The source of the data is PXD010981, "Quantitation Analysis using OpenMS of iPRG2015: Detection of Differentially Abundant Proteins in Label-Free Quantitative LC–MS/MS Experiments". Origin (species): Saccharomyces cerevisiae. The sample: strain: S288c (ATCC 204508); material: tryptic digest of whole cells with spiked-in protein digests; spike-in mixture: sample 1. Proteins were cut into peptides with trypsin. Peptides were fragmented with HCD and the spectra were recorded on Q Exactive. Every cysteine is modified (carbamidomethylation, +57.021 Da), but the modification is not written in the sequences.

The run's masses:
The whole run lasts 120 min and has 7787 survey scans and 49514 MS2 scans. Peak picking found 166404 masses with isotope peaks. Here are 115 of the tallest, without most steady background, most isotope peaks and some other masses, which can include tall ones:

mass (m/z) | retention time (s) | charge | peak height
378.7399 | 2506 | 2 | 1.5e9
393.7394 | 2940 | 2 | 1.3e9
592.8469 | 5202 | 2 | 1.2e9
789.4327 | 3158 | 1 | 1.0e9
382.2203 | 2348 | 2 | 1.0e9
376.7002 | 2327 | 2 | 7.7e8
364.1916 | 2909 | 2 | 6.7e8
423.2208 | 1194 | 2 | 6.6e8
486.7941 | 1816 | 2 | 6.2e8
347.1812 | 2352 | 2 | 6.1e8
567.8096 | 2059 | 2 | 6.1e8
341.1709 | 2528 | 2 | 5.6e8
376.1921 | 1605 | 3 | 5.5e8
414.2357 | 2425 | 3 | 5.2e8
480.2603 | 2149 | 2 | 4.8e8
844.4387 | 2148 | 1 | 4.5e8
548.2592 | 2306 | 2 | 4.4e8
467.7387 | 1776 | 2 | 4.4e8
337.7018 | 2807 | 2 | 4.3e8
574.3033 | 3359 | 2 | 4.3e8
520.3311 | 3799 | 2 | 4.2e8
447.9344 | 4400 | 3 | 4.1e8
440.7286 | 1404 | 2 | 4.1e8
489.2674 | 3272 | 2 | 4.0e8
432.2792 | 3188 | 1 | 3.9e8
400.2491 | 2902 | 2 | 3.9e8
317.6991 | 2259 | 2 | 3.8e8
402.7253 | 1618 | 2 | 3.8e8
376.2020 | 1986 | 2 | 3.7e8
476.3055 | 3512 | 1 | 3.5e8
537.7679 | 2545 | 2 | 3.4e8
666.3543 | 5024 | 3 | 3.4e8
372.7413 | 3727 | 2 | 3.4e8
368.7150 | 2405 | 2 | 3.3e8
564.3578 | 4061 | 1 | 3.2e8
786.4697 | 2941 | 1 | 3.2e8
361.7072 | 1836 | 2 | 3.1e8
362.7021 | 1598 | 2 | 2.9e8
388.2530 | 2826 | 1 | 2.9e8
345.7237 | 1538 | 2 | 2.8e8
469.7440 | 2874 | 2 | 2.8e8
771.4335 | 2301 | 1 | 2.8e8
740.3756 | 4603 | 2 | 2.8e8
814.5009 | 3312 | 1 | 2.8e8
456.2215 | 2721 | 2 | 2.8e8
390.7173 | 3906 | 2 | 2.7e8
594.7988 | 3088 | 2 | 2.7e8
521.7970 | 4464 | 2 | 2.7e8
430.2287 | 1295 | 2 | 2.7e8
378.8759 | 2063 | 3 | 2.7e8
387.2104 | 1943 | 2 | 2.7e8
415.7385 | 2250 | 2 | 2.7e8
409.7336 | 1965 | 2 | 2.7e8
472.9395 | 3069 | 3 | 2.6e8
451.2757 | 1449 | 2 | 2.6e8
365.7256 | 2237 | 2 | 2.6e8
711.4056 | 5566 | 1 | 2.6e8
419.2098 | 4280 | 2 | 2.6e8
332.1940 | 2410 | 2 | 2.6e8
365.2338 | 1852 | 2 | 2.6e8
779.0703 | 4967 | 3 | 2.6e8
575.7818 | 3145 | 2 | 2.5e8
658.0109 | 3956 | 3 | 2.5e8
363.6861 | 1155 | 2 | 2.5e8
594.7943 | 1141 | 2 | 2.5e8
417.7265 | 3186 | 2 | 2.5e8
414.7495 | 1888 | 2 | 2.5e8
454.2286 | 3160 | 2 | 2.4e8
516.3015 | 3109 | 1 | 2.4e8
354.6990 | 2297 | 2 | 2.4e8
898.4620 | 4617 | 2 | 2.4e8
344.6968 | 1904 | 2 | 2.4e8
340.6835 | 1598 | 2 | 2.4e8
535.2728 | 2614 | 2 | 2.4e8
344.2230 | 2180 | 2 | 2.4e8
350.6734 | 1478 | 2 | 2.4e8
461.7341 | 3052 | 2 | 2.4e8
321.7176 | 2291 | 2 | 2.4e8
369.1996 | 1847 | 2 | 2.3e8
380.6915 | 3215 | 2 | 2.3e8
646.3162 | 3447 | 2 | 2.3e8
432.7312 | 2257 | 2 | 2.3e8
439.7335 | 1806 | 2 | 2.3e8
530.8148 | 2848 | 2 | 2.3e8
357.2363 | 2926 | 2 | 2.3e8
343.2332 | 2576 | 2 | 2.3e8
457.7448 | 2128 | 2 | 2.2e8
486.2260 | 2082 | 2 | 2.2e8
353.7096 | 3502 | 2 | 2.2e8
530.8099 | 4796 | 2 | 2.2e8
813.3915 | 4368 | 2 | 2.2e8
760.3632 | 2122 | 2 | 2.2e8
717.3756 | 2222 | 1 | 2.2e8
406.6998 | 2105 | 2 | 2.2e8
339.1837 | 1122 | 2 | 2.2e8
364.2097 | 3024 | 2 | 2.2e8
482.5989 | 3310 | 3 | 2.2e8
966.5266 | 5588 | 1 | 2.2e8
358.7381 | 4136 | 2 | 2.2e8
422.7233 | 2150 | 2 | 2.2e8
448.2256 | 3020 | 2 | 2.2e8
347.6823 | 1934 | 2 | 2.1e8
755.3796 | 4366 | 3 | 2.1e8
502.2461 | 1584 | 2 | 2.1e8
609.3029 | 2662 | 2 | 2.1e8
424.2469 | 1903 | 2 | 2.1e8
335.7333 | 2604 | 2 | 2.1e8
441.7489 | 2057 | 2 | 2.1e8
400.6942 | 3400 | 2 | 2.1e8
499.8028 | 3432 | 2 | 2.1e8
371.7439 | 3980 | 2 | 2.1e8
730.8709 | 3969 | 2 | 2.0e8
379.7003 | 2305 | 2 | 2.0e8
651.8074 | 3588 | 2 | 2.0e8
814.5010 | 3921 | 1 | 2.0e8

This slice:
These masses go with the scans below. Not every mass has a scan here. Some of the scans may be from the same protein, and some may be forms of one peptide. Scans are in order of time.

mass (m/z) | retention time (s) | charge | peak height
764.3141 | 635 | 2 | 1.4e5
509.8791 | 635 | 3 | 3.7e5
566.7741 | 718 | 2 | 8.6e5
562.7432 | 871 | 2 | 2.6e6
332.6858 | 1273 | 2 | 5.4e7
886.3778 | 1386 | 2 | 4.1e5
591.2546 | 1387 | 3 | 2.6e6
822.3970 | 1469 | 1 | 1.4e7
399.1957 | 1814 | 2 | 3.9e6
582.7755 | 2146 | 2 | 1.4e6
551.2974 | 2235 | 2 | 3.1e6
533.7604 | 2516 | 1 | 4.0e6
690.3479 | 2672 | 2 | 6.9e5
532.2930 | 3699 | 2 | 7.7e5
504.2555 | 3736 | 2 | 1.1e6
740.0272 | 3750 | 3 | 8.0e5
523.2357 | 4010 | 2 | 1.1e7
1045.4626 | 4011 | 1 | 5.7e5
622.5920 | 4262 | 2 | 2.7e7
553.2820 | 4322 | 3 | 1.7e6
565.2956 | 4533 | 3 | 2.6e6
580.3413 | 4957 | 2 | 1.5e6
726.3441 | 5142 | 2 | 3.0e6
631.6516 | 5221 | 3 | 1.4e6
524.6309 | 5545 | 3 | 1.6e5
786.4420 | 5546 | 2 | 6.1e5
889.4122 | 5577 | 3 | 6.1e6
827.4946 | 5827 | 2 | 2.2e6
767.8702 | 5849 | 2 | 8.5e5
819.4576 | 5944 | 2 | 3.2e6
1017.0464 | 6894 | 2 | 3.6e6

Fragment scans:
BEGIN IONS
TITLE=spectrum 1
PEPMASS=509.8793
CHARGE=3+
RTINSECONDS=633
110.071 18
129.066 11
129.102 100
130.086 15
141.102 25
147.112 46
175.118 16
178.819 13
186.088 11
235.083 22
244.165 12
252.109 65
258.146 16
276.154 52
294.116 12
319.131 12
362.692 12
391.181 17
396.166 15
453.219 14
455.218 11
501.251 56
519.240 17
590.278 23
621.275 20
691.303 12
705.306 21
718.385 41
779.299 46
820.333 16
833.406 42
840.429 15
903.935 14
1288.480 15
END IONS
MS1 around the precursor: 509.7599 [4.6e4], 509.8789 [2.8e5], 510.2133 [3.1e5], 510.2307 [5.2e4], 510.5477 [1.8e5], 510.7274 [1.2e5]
Shortlist: {"NHPSQGSDDAQDEK": 0.99}
Ion assignments:
147.11,y1+
276.15,y2+
391.18,y3+
519.24,y4+
590.28,y5+
705.31,y6+
820.33,y7+
252.11,b2+
621.28,b6+
129.10,y1-H2O+
130.09,y1-NH3+
258.15,y2-H2O+
235.08,b2-NH3+
186.09,internal-QG
110.07,imm H

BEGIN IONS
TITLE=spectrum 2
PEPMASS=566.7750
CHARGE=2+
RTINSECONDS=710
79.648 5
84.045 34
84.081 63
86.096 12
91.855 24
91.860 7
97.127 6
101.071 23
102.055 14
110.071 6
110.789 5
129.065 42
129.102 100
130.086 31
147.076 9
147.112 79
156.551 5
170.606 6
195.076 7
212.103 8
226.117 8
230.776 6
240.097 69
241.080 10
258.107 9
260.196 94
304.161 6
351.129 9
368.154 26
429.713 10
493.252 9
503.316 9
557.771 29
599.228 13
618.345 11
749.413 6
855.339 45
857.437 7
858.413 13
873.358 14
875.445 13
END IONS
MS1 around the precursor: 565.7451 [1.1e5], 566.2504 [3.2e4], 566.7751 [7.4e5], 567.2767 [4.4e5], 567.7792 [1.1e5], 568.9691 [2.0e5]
Shortlist: {"EQQEDKDLK": 0.99}
Ion assignments:
147.11,y1+
260.20,y2+
503.32,y4+
618.35,y5+
875.45,y7+
258.11,b2+
873.36,b7+
129.10,y1-H2O+
130.09,y1-NH3+
857.44,y7-H2O+
858.41,y7-NH3+
429.71,y7-NH3++
493.25,y8-H2O++
240.10,b2-H2O+
241.08,b2-NH3+
368.15,b3-H2O+
855.34,b7-H2O+
102.06,a1+
557.77,precursor-H2O++
84.05,imm E-H2O
84.08,imm K-NH3
86.10,imm L/I
101.07,imm Q

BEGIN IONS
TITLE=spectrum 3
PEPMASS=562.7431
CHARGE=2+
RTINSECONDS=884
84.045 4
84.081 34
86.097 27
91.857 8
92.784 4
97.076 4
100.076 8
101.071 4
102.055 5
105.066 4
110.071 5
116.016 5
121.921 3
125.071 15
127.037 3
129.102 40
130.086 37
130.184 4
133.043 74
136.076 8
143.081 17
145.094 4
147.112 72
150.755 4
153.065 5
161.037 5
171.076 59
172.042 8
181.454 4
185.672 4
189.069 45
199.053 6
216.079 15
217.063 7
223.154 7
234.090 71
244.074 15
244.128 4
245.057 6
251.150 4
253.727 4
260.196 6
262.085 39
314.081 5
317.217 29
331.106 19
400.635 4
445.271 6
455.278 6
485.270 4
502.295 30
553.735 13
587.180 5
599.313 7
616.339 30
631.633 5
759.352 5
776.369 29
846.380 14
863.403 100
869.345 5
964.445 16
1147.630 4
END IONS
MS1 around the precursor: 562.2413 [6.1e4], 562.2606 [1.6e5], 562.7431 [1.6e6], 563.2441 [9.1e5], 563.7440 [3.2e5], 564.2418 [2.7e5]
Shortlist: {"CTSCNGQGIK": 0.99}
Ion assignments:
147.11,y1+
260.20,y2+
317.22,y3+
445.27,y4+
502.30,y5+
616.34,y6+
776.37,y7+
863.40,y8+
964.45,y9+
262.09,b2+
129.10,y1-H2O+
130.09,y1-NH3+
485.27,y5-NH3+
599.31,y6-NH3+
846.38,y8-NH3+
244.07,b2-H2O+
331.11,b3-H2O+
133.04,a1+
234.09,a2+
553.74,precursor-H2O++
84.05,imm Q-NH3
84.08,imm K-NH3
86.10,imm L/I
101.07,imm Q

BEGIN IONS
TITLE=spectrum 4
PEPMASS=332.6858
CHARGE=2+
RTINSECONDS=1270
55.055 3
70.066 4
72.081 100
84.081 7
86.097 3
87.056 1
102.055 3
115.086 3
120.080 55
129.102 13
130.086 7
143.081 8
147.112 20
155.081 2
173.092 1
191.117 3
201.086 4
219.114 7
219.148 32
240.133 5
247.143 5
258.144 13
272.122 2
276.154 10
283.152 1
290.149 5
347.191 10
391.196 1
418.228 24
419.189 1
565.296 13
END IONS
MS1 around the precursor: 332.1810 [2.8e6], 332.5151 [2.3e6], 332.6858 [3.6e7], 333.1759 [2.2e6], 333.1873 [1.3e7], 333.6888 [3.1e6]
Shortlist: no peptide assigned

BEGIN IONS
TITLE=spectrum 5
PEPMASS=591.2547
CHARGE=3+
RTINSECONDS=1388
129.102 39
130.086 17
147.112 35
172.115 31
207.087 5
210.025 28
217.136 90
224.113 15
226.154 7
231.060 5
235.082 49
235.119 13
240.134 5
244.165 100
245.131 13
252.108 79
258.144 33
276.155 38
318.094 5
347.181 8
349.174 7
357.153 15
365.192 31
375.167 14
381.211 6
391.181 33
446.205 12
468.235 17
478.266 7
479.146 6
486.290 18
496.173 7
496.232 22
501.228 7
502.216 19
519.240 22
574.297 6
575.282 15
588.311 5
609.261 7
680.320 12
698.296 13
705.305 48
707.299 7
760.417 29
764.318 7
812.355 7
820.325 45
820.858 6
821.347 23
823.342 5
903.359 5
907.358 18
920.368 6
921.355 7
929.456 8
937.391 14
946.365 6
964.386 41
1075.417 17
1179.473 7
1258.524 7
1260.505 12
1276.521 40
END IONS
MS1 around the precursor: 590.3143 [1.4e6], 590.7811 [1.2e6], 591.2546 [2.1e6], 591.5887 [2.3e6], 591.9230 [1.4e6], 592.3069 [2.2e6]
Against scan 1, this peptide measures about 244.13 Da heavier. Shared peaks include that scan's y1+, y2+, y3+, y4+, y6+ and y7+. Shifted by that mass: that scan's b2+ to 496.23 (b4+ here).
Shortlist: {"MLNHPSQGSDDAQDEK": 0.99}
Ion assignments:
147.11,y1+
276.16,y2+
391.18,y3+
519.24,y4+
705.31,y6+
820.33,y7+
907.36,y8+
964.39,y9+
1179.47,y11+
1276.52,y12+
707.30,y13++
764.32,y14++
820.86,y15++
245.13,b2+
496.23,b4+
680.32,b6+
129.10,y1-H2O+
130.09,y1-NH3+
258.14,y2-H2O+
501.23,y4-H2O+
502.22,y4-NH3+
946.37,y9-H2O+
1075.42,y10-NH3+
1258.52,y12-H2O+
698.30,y13-H2O++
812.36,y15-NH3++
217.14,a2+
468.24,a4+
224.11,internal-NH-CO
231.06,internal-DD
235.12,internal-HP
252.11,internal-NH
318.09,internal-SDD
365.19,internal-LNH

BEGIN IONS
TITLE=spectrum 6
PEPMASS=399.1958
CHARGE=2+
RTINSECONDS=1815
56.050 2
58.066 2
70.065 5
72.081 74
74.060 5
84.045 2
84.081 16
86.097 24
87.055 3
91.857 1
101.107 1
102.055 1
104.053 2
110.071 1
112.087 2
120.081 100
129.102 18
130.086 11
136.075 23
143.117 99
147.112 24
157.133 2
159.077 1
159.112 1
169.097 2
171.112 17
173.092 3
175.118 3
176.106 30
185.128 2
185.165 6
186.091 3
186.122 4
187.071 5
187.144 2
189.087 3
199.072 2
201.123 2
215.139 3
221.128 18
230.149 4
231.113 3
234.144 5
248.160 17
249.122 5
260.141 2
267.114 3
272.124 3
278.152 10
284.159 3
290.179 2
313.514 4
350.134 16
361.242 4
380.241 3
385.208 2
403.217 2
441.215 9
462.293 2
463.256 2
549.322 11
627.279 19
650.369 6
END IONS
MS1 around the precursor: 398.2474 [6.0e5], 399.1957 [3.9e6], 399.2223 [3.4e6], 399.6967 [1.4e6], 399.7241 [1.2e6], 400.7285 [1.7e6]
Shortlist: {"AVGEYMK": 0.90}
Ion assignments:
147.11,y1+
278.15,y2+
441.22,y3+
627.28,y5+
171.11,b2+
129.10,y1-H2O+
130.09,y1-NH3+
260.14,y2-H2O+
143.12,a2+
159.08,internal-GE-CO
187.07,internal-GE
350.13,internal-GEY
72.08,imm V
84.05,imm E-H2O
84.08,imm K-NH3
101.11,imm K
102.06,imm E
104.05,imm M
136.08,imm Y

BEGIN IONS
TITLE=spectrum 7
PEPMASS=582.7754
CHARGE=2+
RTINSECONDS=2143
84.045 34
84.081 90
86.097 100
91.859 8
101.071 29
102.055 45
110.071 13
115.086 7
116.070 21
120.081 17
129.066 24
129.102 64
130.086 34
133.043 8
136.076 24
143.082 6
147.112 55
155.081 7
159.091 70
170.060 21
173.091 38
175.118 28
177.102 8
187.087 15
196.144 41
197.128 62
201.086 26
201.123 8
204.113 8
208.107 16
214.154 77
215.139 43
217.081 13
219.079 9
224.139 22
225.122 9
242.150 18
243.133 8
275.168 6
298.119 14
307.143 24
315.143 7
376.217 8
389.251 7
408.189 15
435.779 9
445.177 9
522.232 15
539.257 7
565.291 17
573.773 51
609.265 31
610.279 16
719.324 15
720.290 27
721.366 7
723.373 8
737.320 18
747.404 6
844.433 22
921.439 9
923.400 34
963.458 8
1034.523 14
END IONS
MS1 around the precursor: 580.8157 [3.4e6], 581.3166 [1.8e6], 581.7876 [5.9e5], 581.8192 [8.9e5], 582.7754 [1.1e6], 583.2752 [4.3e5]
Shortlist: {"QIWQSNTCK": 0.99}
Ion assignments:
147.11,y1+
307.14,y2+
408.19,y3+
522.23,y4+
609.27,y5+
737.32,y6+
923.40,y7+
242.15,b2+
129.10,y1-H2O+
130.09,y1-NH3+
720.29,y6-NH3+
224.14,b2-H2O+
225.12,b2-NH3+
539.26,b4-NH3+
101.07,a1+
214.15,a2+
573.77,precursor-H2O++
315.14,internal-WQ
84.05,imm Q-NH3
84.08,imm K-NH3
86.10,imm L/I
133.04,imm C(cam)
159.09,imm W

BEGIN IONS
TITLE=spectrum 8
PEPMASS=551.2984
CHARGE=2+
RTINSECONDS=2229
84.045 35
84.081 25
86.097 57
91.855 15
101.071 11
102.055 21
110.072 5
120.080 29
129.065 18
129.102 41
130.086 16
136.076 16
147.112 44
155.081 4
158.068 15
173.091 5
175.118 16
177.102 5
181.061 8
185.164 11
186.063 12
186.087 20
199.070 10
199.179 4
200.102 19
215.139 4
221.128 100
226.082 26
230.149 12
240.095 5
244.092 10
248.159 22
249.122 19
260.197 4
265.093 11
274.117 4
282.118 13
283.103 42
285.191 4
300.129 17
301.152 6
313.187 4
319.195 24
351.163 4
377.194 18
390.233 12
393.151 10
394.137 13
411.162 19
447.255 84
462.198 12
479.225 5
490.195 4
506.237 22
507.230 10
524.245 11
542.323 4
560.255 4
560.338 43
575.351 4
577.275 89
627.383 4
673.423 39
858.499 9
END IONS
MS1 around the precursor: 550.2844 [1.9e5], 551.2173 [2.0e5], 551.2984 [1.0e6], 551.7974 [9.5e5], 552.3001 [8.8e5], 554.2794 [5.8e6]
Shortlist: {"ENGQLIGAATK": 0.99}
Ion assignments:
147.11,y1+
248.16,y2+
319.20,y3+
390.23,y4+
447.26,y5+
560.34,y6+
673.42,y7+
858.50,y9+
244.09,b2+
129.10,y1-H2O+
130.09,y1-NH3+
230.15,y2-H2O+
542.32,y6-H2O+
226.08,b2-H2O+
283.10,b3-H2O+
411.16,b4-H2O+
524.25,b5-H2O+
102.06,a1+
129.07,internal-GA
155.08,internal-AT-H2O
173.09,internal-AT
186.09,internal-GQ
200.10,internal-GAA
300.13,internal-NGQ
313.19,internal-IGAA
84.05,imm E-H2O
84.08,imm K-NH3
86.10,imm L/I
101.07,imm Q

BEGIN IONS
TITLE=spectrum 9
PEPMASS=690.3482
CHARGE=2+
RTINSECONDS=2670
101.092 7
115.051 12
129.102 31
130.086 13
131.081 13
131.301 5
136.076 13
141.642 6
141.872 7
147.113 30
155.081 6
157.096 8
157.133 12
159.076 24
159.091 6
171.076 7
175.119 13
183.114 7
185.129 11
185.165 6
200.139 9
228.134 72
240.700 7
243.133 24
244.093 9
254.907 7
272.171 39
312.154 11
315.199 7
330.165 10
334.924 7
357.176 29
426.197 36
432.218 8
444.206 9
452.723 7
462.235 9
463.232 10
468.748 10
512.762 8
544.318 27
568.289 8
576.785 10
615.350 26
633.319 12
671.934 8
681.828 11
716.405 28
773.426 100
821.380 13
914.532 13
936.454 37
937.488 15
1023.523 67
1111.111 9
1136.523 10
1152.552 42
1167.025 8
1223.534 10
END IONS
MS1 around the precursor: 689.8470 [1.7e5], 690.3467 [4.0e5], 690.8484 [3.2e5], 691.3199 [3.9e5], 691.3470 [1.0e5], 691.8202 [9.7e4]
Shortlist: {"[Carbamyl]-AIESYGTASGKPR": 0.85, "none of these": 0.15}
Ion assignments:
175.12,y1+
272.17,y2+
544.32,y5+
615.35,y6+
716.41,y7+
773.43,y8+
468.75,y9++
1023.52,y10+
1152.55,y11+
576.79,y11++
633.32,y12++
115.05,b1+
228.13,b2+
357.18,b3+
444.21,b4+
426.20,b4-H2O+
200.14,a2+
681.83,precursor-NH3++
131.08,internal-GT-CO
159.08,internal-GT
243.13,internal-IE
312.15,internal-IES-H2O
330.17,internal-IES
136.08,imm Y

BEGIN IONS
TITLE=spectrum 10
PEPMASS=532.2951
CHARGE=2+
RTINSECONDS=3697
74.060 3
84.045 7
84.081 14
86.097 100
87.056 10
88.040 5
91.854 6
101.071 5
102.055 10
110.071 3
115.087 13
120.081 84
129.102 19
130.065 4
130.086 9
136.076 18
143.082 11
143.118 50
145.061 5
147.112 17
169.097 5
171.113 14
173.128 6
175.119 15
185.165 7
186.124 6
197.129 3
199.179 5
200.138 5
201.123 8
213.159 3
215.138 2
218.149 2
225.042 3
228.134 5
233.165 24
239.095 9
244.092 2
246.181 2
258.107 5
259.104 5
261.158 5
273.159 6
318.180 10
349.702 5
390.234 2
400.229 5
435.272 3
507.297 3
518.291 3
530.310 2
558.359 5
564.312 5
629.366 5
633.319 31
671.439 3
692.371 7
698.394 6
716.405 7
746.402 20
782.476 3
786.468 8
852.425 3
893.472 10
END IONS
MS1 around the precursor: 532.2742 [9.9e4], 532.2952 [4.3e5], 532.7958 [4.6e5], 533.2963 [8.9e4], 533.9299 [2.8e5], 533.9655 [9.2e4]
Shortlist: {"GLFIDQSGVK": 0.90}
Ion assignments:
147.11,y1+
246.18,y2+
390.23,y4+
518.29,y5+
633.32,y6+
746.40,y7+
893.47,y8+
171.11,b2+
318.18,b3+
129.10,y1-H2O+
130.09,y1-NH3+
143.12,a2+
145.06,internal-SG
233.17,internal-LF-CO
244.09,internal-DQ
261.16,internal-LF
84.05,imm Q-NH3
84.08,imm K-NH3
86.10,imm L/I
88.04,imm D
101.07,imm Q
120.08,imm F

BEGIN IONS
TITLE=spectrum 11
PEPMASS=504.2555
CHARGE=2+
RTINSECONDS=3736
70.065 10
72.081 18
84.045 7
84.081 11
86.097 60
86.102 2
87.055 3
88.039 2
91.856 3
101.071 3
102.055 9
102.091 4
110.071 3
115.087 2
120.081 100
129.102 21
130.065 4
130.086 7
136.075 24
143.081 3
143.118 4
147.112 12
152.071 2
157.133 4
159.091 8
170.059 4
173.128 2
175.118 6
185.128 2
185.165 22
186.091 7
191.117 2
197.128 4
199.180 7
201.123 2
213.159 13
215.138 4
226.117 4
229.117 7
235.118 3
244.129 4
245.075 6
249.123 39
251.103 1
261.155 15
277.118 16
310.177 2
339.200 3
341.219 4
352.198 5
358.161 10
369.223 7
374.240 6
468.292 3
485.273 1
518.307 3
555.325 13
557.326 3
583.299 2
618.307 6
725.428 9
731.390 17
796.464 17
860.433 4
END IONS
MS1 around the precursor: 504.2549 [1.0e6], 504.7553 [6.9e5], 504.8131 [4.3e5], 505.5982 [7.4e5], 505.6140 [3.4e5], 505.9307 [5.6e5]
Shortlist: {"FELDELNK": 0.99}
Ion assignments:
147.11,y1+
261.16,y2+
374.24,y3+
618.31,y5+
731.39,y6+
860.43,y7+
277.12,b2+
129.10,y1-H2O+
130.09,y1-NH3+
244.13,y2-NH3+
485.27,y4-H2O+
249.12,a2+
201.12,internal-LD-CO
229.12,internal-LD
245.08,internal-DE
358.16,internal-ELD
84.05,imm E-H2O
84.08,imm K-NH3
86.10,imm L/I
87.06,imm N
88.04,imm D
102.06,imm E
120.08,imm F

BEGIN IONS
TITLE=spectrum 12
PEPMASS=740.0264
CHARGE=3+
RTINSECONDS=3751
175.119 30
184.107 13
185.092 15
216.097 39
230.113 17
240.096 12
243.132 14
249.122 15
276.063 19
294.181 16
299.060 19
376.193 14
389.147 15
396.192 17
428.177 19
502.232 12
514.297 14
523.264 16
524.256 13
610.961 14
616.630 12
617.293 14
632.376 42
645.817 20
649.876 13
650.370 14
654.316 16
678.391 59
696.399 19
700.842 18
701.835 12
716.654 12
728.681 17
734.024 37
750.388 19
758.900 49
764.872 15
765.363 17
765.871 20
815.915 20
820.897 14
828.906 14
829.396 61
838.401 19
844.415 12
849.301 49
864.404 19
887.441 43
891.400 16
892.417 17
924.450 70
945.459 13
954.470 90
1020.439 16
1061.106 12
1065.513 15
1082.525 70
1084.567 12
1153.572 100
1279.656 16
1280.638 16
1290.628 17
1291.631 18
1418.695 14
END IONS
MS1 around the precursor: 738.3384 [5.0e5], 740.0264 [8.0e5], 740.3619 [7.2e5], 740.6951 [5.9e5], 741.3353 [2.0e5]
Shortlist: {"QTSQVQQQHAQGFNLFNSR": 0.99}
Ion assignments:
175.12,y1+
376.19,y3+
523.26,y4+
750.39,y6+
954.47,y8+
1082.53,y9+
1153.57,y10+
1290.63,y11+
645.82,y11++
1418.70,y12+
887.44,y15++
230.11,b2+
1065.51,b9+
700.84,y12-H2O++
764.87,y13-H2O++
765.36,y13-NH3++
828.91,y14-H2O++
829.40,y14-NH3++
428.18,b4-NH3+
654.32,b6-H2O+
524.26,b9-H2O++
734.02,precursor-H2O+++
216.10,internal-SQ
765.87,y13-NH3++ iso1
1291.63,y11+ iso1

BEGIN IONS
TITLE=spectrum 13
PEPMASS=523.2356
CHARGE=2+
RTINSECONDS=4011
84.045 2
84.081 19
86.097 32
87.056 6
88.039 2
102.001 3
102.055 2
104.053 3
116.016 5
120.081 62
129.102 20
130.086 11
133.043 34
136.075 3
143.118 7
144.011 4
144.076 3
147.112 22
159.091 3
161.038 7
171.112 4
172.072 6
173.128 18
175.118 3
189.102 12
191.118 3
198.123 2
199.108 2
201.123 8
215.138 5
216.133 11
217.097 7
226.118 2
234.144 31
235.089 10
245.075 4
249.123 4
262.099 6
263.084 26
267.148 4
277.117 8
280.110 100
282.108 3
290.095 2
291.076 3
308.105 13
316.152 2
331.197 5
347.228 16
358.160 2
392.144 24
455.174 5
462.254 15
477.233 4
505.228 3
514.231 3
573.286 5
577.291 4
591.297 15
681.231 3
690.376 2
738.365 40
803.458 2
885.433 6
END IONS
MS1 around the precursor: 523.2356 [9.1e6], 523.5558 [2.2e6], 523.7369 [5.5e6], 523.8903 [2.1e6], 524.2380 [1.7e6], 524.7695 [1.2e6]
Shortlist: {"CFFEDLSK": 0.99}
Ion assignments:
147.11,y1+
234.14,y2+
347.23,y3+
462.25,y4+
591.30,y5+
738.37,y6+
885.43,y7+
308.11,b2+
455.17,b3+
129.10,y1-H2O+
130.09,y1-NH3+
216.13,y2-H2O+
573.29,y5-H2O+
290.10,b2-H2O+
681.23,b5-H2O+
133.04,a1+
280.11,a2+
514.23,precursor-H2O++
173.13,internal-LS-CO
201.12,internal-LS
245.08,internal-ED
249.12,internal-FE-CO
277.12,internal-FE
316.15,internal-DLS
358.16,internal-EDL
392.14,internal-FED
505.23,internal-FEDL
84.05,imm E-H2O
84.08,imm K-NH3
86.10,imm L/I
88.04,imm D
102.06,imm E
120.08,imm F

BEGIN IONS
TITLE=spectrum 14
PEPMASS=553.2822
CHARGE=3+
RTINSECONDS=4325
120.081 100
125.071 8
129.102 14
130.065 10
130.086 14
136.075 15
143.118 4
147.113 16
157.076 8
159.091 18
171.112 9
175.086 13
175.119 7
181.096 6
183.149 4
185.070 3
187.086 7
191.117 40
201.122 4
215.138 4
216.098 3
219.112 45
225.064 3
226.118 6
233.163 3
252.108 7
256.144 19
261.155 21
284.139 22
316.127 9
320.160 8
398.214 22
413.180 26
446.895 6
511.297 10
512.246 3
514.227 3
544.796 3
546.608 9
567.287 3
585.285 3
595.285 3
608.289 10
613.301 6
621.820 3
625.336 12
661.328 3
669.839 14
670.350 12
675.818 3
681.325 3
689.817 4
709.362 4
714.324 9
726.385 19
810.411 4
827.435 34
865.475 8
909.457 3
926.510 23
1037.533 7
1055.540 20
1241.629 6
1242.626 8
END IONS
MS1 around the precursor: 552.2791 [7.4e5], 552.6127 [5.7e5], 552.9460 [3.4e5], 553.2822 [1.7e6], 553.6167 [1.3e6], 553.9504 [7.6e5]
Shortlist: {"FATPWEVTTNLHNK": 0.99}
Ion assignments:
147.11,y1+
261.16,y2+
398.21,y3+
511.30,y4+
625.34,y5+
726.39,y6+
827.44,y7+
926.51,y8+
1055.54,y9+
1241.63,y10+
669.84,y11++
446.90,y11+++
219.11,b2+
320.16,b3+
129.10,y1-H2O+
130.09,y1-NH3+
709.36,y6-NH3+
810.41,y7-NH3+
1037.53,y9-H2O+
661.33,y11-NH3++
585.29,b5-H2O+
714.32,b6-H2O+
1242.63,b11-H2O+
191.12,a2+
201.12,internal-VT
216.10,internal-TN
252.11,internal-HN
256.14,internal-PW-CO
284.14,internal-PW
316.13,internal-WE
413.18,internal-PWE
512.25,internal-PWEV
514.23,internal-TPWE
120.08,imm F
159.09,imm W

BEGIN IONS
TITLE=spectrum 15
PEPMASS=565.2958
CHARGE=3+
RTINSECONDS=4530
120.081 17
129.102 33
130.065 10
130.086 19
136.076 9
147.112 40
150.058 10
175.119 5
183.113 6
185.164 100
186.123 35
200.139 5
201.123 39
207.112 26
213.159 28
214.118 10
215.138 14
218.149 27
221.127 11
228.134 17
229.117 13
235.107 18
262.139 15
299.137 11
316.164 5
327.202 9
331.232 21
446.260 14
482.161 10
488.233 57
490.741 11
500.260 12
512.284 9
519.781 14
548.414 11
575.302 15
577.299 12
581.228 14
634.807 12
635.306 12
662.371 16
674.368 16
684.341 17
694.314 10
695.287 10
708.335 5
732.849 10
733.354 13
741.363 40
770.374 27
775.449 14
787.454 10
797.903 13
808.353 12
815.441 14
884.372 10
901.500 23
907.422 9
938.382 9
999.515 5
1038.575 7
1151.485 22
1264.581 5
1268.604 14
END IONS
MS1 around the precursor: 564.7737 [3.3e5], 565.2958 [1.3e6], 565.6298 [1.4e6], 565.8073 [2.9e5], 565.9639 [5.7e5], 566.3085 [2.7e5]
Shortlist: {"VLNVDDHNLVEDLAK": 0.99}
Ion assignments:
147.11,y1+
218.15,y2+
331.23,y3+
446.26,y4+
575.30,y5+
674.37,y6+
787.45,y7+
901.50,y8+
519.78,y9++
577.30,y10++
1268.60,y11+
634.81,y11++
684.34,y12++
741.36,y13++
797.90,y14++
213.16,b2+
327.20,b3+
907.42,b8+
129.10,y1-H2O+
130.09,y1-NH3+
200.14,y2-H2O+
201.12,y2-NH3+
732.85,y13-NH3++
185.16,a2+
186.12,internal-NV-CO
214.12,internal-NV
228.13,internal-LN
229.12,internal-VE
482.16,internal-DDHN
635.31,y11++ iso1
733.35,y13-NH3++ iso1

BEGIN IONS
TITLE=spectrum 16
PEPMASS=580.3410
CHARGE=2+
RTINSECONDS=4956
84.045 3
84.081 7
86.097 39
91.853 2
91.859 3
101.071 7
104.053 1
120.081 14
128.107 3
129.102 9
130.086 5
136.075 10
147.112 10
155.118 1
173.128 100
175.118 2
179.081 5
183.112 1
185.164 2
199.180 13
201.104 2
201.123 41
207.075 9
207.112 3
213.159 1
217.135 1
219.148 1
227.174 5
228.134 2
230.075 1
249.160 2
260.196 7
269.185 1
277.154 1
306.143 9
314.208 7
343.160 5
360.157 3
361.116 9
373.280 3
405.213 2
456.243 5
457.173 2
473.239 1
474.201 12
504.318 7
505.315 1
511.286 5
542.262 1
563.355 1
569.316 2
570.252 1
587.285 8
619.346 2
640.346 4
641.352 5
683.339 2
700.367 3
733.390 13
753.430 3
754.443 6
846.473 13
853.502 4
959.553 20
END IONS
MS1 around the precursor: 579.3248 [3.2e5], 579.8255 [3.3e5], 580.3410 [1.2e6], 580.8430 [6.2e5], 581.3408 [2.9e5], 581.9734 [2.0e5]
Shortlist: {"TVLLNDMIIK": 0.99}
Ion assignments:
147.11,y1+
260.20,y2+
373.28,y3+
504.32,y4+
619.35,y5+
733.39,y6+
846.47,y7+
959.55,y8+
201.12,b2+
314.21,b3+
129.10,y1-H2O+
130.09,y1-NH3+
183.11,b2-H2O+
173.13,a2+
185.16,internal-VL-CO
199.18,internal-LL-CO
213.16,internal-VL
227.17,internal-LL
228.13,internal-LN
230.08,internal-ND
343.16,internal-LND
360.16,internal-DMI
361.12,internal-NDM
456.24,internal-LLND
473.24,internal-DMII
474.20,internal-LNDM
84.08,imm K-NH3
86.10,imm L/I
104.05,imm M

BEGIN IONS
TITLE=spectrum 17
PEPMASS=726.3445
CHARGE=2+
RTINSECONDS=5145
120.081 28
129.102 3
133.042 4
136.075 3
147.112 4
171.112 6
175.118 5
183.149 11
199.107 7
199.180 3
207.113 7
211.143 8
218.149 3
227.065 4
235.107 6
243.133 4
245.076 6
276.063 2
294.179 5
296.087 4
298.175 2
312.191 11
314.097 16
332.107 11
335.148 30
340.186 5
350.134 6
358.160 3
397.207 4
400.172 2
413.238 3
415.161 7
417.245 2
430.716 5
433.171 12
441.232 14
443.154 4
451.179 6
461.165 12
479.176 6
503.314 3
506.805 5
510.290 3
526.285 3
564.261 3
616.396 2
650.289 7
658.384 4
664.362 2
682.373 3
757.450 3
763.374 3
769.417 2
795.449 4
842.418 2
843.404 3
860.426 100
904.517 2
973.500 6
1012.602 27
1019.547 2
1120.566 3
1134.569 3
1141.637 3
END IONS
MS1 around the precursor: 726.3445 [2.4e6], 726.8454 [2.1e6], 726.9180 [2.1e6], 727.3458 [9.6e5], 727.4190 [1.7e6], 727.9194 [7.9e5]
Shortlist: {"EDSFIPLSLDCR": 0.99}
Ion assignments:
175.12,y1+
335.15,y2+
650.29,y5+
763.37,y6+
860.43,y7+
430.72,y7++
973.50,y8+
245.08,b2+
332.11,b3+
479.18,b4+
842.42,y7-H2O+
843.40,y7-NH3+
227.07,b2-H2O+
314.10,b3-H2O+
461.17,b4-H2O+
451.18,a4+
183.15,internal-IP-CO
207.11,internal-SF-CO
211.14,internal-IP
235.11,internal-SF
276.06,internal-DC
298.18,internal-PLS
350.13,internal-DSF
526.29,internal-PLSLD
120.08,imm F
133.04,imm C(cam)

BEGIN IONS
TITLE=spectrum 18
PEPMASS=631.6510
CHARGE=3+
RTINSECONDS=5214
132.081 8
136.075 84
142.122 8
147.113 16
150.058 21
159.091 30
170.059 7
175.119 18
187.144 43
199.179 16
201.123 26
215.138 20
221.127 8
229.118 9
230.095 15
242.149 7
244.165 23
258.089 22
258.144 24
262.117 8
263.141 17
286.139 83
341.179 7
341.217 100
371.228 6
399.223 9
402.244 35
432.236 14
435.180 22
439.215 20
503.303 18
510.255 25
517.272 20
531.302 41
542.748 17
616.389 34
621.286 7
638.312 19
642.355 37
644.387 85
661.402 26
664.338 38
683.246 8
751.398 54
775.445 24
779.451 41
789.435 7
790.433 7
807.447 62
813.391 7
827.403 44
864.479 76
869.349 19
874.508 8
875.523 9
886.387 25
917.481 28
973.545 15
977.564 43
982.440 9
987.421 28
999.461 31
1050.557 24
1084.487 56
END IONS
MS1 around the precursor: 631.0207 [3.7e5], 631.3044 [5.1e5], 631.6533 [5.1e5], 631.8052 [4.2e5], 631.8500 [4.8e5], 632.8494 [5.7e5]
Shortlist: {"RFQVLYPCYFDINR with an M+2 precursor": 0.99}
Ion assignments:
175.12,y1+
402.24,y3+
517.27,y4+
664.34,y5+
827.40,y6+
987.42,y7+
1084.49,y8+
542.75,y8++
432.24,b3+
531.30,b4+
644.39,b5+
807.45,b6+
789.44,b6-H2O+
790.43,b6-NH3+
616.39,a5+
779.45,a6+
341.22,internal-QVL
683.25,internal-PCYFD
136.08,imm Y

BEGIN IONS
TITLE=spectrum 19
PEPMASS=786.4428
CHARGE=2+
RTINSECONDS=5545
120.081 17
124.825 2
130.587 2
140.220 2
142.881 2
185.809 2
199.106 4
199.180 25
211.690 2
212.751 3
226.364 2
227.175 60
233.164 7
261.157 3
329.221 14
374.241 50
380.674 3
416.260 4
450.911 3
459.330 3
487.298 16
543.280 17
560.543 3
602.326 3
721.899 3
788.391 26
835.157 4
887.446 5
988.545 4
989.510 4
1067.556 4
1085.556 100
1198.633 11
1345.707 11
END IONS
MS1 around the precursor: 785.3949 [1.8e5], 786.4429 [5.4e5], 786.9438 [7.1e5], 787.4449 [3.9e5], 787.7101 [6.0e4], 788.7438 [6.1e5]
Shortlist: {"IIFLPTVGEDAIQR": 0.99}
Ion assignments:
416.26,y3+
487.30,y4+
602.33,y5+
788.39,y7+
887.45,y8+
1085.56,y10+
543.28,y10++
1198.63,y11+
1345.71,y12+
227.18,b2+
374.24,b3+
199.18,a2+
199.11,internal-PT
233.16,internal-IF-CO
261.16,internal-IF
120.08,imm F

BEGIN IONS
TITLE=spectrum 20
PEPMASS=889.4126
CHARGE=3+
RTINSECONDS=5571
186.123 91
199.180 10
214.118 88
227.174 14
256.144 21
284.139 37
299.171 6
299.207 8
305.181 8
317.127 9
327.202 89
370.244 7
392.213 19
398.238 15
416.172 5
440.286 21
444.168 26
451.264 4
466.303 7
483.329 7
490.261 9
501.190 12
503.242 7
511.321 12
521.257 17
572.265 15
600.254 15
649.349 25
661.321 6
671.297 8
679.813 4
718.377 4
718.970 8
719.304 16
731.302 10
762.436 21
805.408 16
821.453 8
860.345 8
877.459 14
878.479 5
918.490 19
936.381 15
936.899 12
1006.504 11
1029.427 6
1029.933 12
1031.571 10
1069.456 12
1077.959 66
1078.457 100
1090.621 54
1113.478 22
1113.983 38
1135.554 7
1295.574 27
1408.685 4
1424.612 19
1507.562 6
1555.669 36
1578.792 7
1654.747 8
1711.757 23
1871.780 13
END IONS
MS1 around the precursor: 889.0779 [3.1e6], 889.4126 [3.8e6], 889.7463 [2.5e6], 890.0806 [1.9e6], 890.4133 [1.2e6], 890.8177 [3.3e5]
Shortlist: no peptide assigned

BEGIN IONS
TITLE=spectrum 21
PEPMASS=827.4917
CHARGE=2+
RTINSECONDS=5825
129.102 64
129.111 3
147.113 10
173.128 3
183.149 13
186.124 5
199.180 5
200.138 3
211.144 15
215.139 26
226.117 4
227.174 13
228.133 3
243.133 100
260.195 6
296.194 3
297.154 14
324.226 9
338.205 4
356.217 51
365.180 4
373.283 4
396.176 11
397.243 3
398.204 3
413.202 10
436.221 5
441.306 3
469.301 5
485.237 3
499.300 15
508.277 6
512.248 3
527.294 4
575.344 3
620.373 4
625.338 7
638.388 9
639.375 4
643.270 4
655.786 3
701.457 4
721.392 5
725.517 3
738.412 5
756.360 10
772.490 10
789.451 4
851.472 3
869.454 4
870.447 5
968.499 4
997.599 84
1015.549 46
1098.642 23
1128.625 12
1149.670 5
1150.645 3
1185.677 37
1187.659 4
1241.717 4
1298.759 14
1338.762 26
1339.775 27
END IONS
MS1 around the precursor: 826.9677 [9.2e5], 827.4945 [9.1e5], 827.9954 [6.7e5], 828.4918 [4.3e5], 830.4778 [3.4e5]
Shortlist: {"LELLSTPQATNLLLK": 0.99}
Ion assignments:
147.11,y1+
260.20,y2+
373.28,y3+
701.46,y6+
772.49,y7+
997.60,y9+
499.30,y9++
1098.64,y10+
1185.68,y11+
1298.76,y12+
243.13,b2+
356.22,b3+
469.30,b4+
129.10,y1-H2O+
338.21,b3-H2O+
639.38,b6-H2O+
215.14,a2+
441.31,a4+
199.18,internal-LL-CO
200.14,internal-NL-CO
226.12,internal-PQ
227.17,internal-LL
228.13,internal-NL
297.15,internal-PQA
398.20,internal-TPQA

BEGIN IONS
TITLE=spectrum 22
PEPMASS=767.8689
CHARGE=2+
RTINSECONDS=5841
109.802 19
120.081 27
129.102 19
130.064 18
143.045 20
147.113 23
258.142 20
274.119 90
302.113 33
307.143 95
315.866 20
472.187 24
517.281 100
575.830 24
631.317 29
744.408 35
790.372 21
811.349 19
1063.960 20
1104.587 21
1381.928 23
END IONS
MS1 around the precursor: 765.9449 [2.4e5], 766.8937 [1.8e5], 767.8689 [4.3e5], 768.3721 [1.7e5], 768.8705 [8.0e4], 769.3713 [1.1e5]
Shortlist: {"DWENFVLNPICK": 0.99}
Ion assignments:
147.11,y1+
307.14,y2+
517.28,y4+
631.32,y5+
744.41,y6+
1104.59,y9+
302.11,b2+
129.10,y1-H2O+
274.12,a2+
120.08,imm F

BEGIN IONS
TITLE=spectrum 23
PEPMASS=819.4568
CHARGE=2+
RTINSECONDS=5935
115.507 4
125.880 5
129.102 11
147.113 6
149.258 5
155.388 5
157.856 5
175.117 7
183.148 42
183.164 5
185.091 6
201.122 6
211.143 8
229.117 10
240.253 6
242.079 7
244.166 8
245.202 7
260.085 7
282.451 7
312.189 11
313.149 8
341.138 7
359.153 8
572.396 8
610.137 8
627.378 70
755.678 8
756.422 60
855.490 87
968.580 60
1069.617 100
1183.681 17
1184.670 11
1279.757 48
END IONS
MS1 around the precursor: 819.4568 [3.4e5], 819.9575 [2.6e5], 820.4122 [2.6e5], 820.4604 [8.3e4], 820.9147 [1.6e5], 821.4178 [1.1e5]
Shortlist: no reliable match

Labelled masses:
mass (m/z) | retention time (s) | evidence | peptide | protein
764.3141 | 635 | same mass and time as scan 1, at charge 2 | NHPSQGSDDAQDEK | PTR2
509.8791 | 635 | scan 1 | NHPSQGSDDAQDEK | PTR2
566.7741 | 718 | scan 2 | EQQEDKDLK | SES1
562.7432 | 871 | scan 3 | CTSCNGQGIK | YDJ1
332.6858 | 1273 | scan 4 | unassigned | -
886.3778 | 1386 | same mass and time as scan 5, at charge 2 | MLNHPSQGSDDAQDEK | PTR2
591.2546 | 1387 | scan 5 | MLNHPSQGSDDAQDEK | PTR2
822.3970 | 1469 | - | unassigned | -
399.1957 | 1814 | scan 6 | AVGEYMK | SEC65
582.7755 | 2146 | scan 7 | QIWQSNTCK | ALG11
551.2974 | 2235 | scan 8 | ENGQLIGAATK | SEC65
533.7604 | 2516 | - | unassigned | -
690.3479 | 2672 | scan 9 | [Carbamyl]-AIESYGTASGKPR | CPR3
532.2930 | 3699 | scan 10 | GLFIDQSGVK | DPB2
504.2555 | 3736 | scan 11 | FELDELNK | SES1
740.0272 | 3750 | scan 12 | QTSQVQQQHAQGFNLFNSR | PSP1
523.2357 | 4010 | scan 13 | CFFEDLSK | EMP24
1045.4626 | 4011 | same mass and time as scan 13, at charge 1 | CFFEDLSK | EMP24
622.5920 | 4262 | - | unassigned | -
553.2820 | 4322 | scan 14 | FATPWEVTTNLHNK | PSP1
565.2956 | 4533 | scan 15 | VLNVDDHNLVEDLAK | DET1
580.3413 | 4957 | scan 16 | TVLLNDMIIK | RNH70
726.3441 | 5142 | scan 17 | EDSFIPLSLDCR | YCR090C
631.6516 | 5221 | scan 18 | RFQVLYPCYFDINR with an M+2 precursor | SEC65
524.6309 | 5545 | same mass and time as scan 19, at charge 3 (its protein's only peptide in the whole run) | IIFLPTVGEDAIQR | TFC3 (rests on one peptide)
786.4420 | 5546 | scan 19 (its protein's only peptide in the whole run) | IIFLPTVGEDAIQR | TFC3 (rests on one peptide)
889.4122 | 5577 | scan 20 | unassigned | -
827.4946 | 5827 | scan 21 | LELLSTPQATNLLLK | PSP1
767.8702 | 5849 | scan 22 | DWENFVLNPICK | ALG11
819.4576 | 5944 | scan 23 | unassigned | -
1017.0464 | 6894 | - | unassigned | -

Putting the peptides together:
- Scans 1 and 5: 2 peptides of Peptide transporter PTR2 (PTR2, P32901). These scans cover residues 1-16 of its 601 residues.
- Scans 2 and 11: 2 peptides of Serine--tRNA ligase, cytoplasmic (SES1, P07284). These scans cover residues 47-54 and 94-102 of its 462 residues.
- Scans 6, 8 and 18: 3 peptides of Signal recognition particle subunit SEC65 (SEC65, P29478). These scans cover residues 97-110, 167-177 and 188-194 of its 273 residues.
- Scans 7 and 22: 2 peptides of GDP-Man:Man(3)GlcNAc(2)-PP-Dol alpha-1,2-mannosyltransferase (ALG11, P53954). These scans cover residues 272-280 and 529-540 of its 548 residues.
- Scans 12, 14 and 21: 3 peptides of Protein PSP1 (PSP1, P50896). These scans cover residues 256-274, 550-564 and 658-671 of its 841 residues.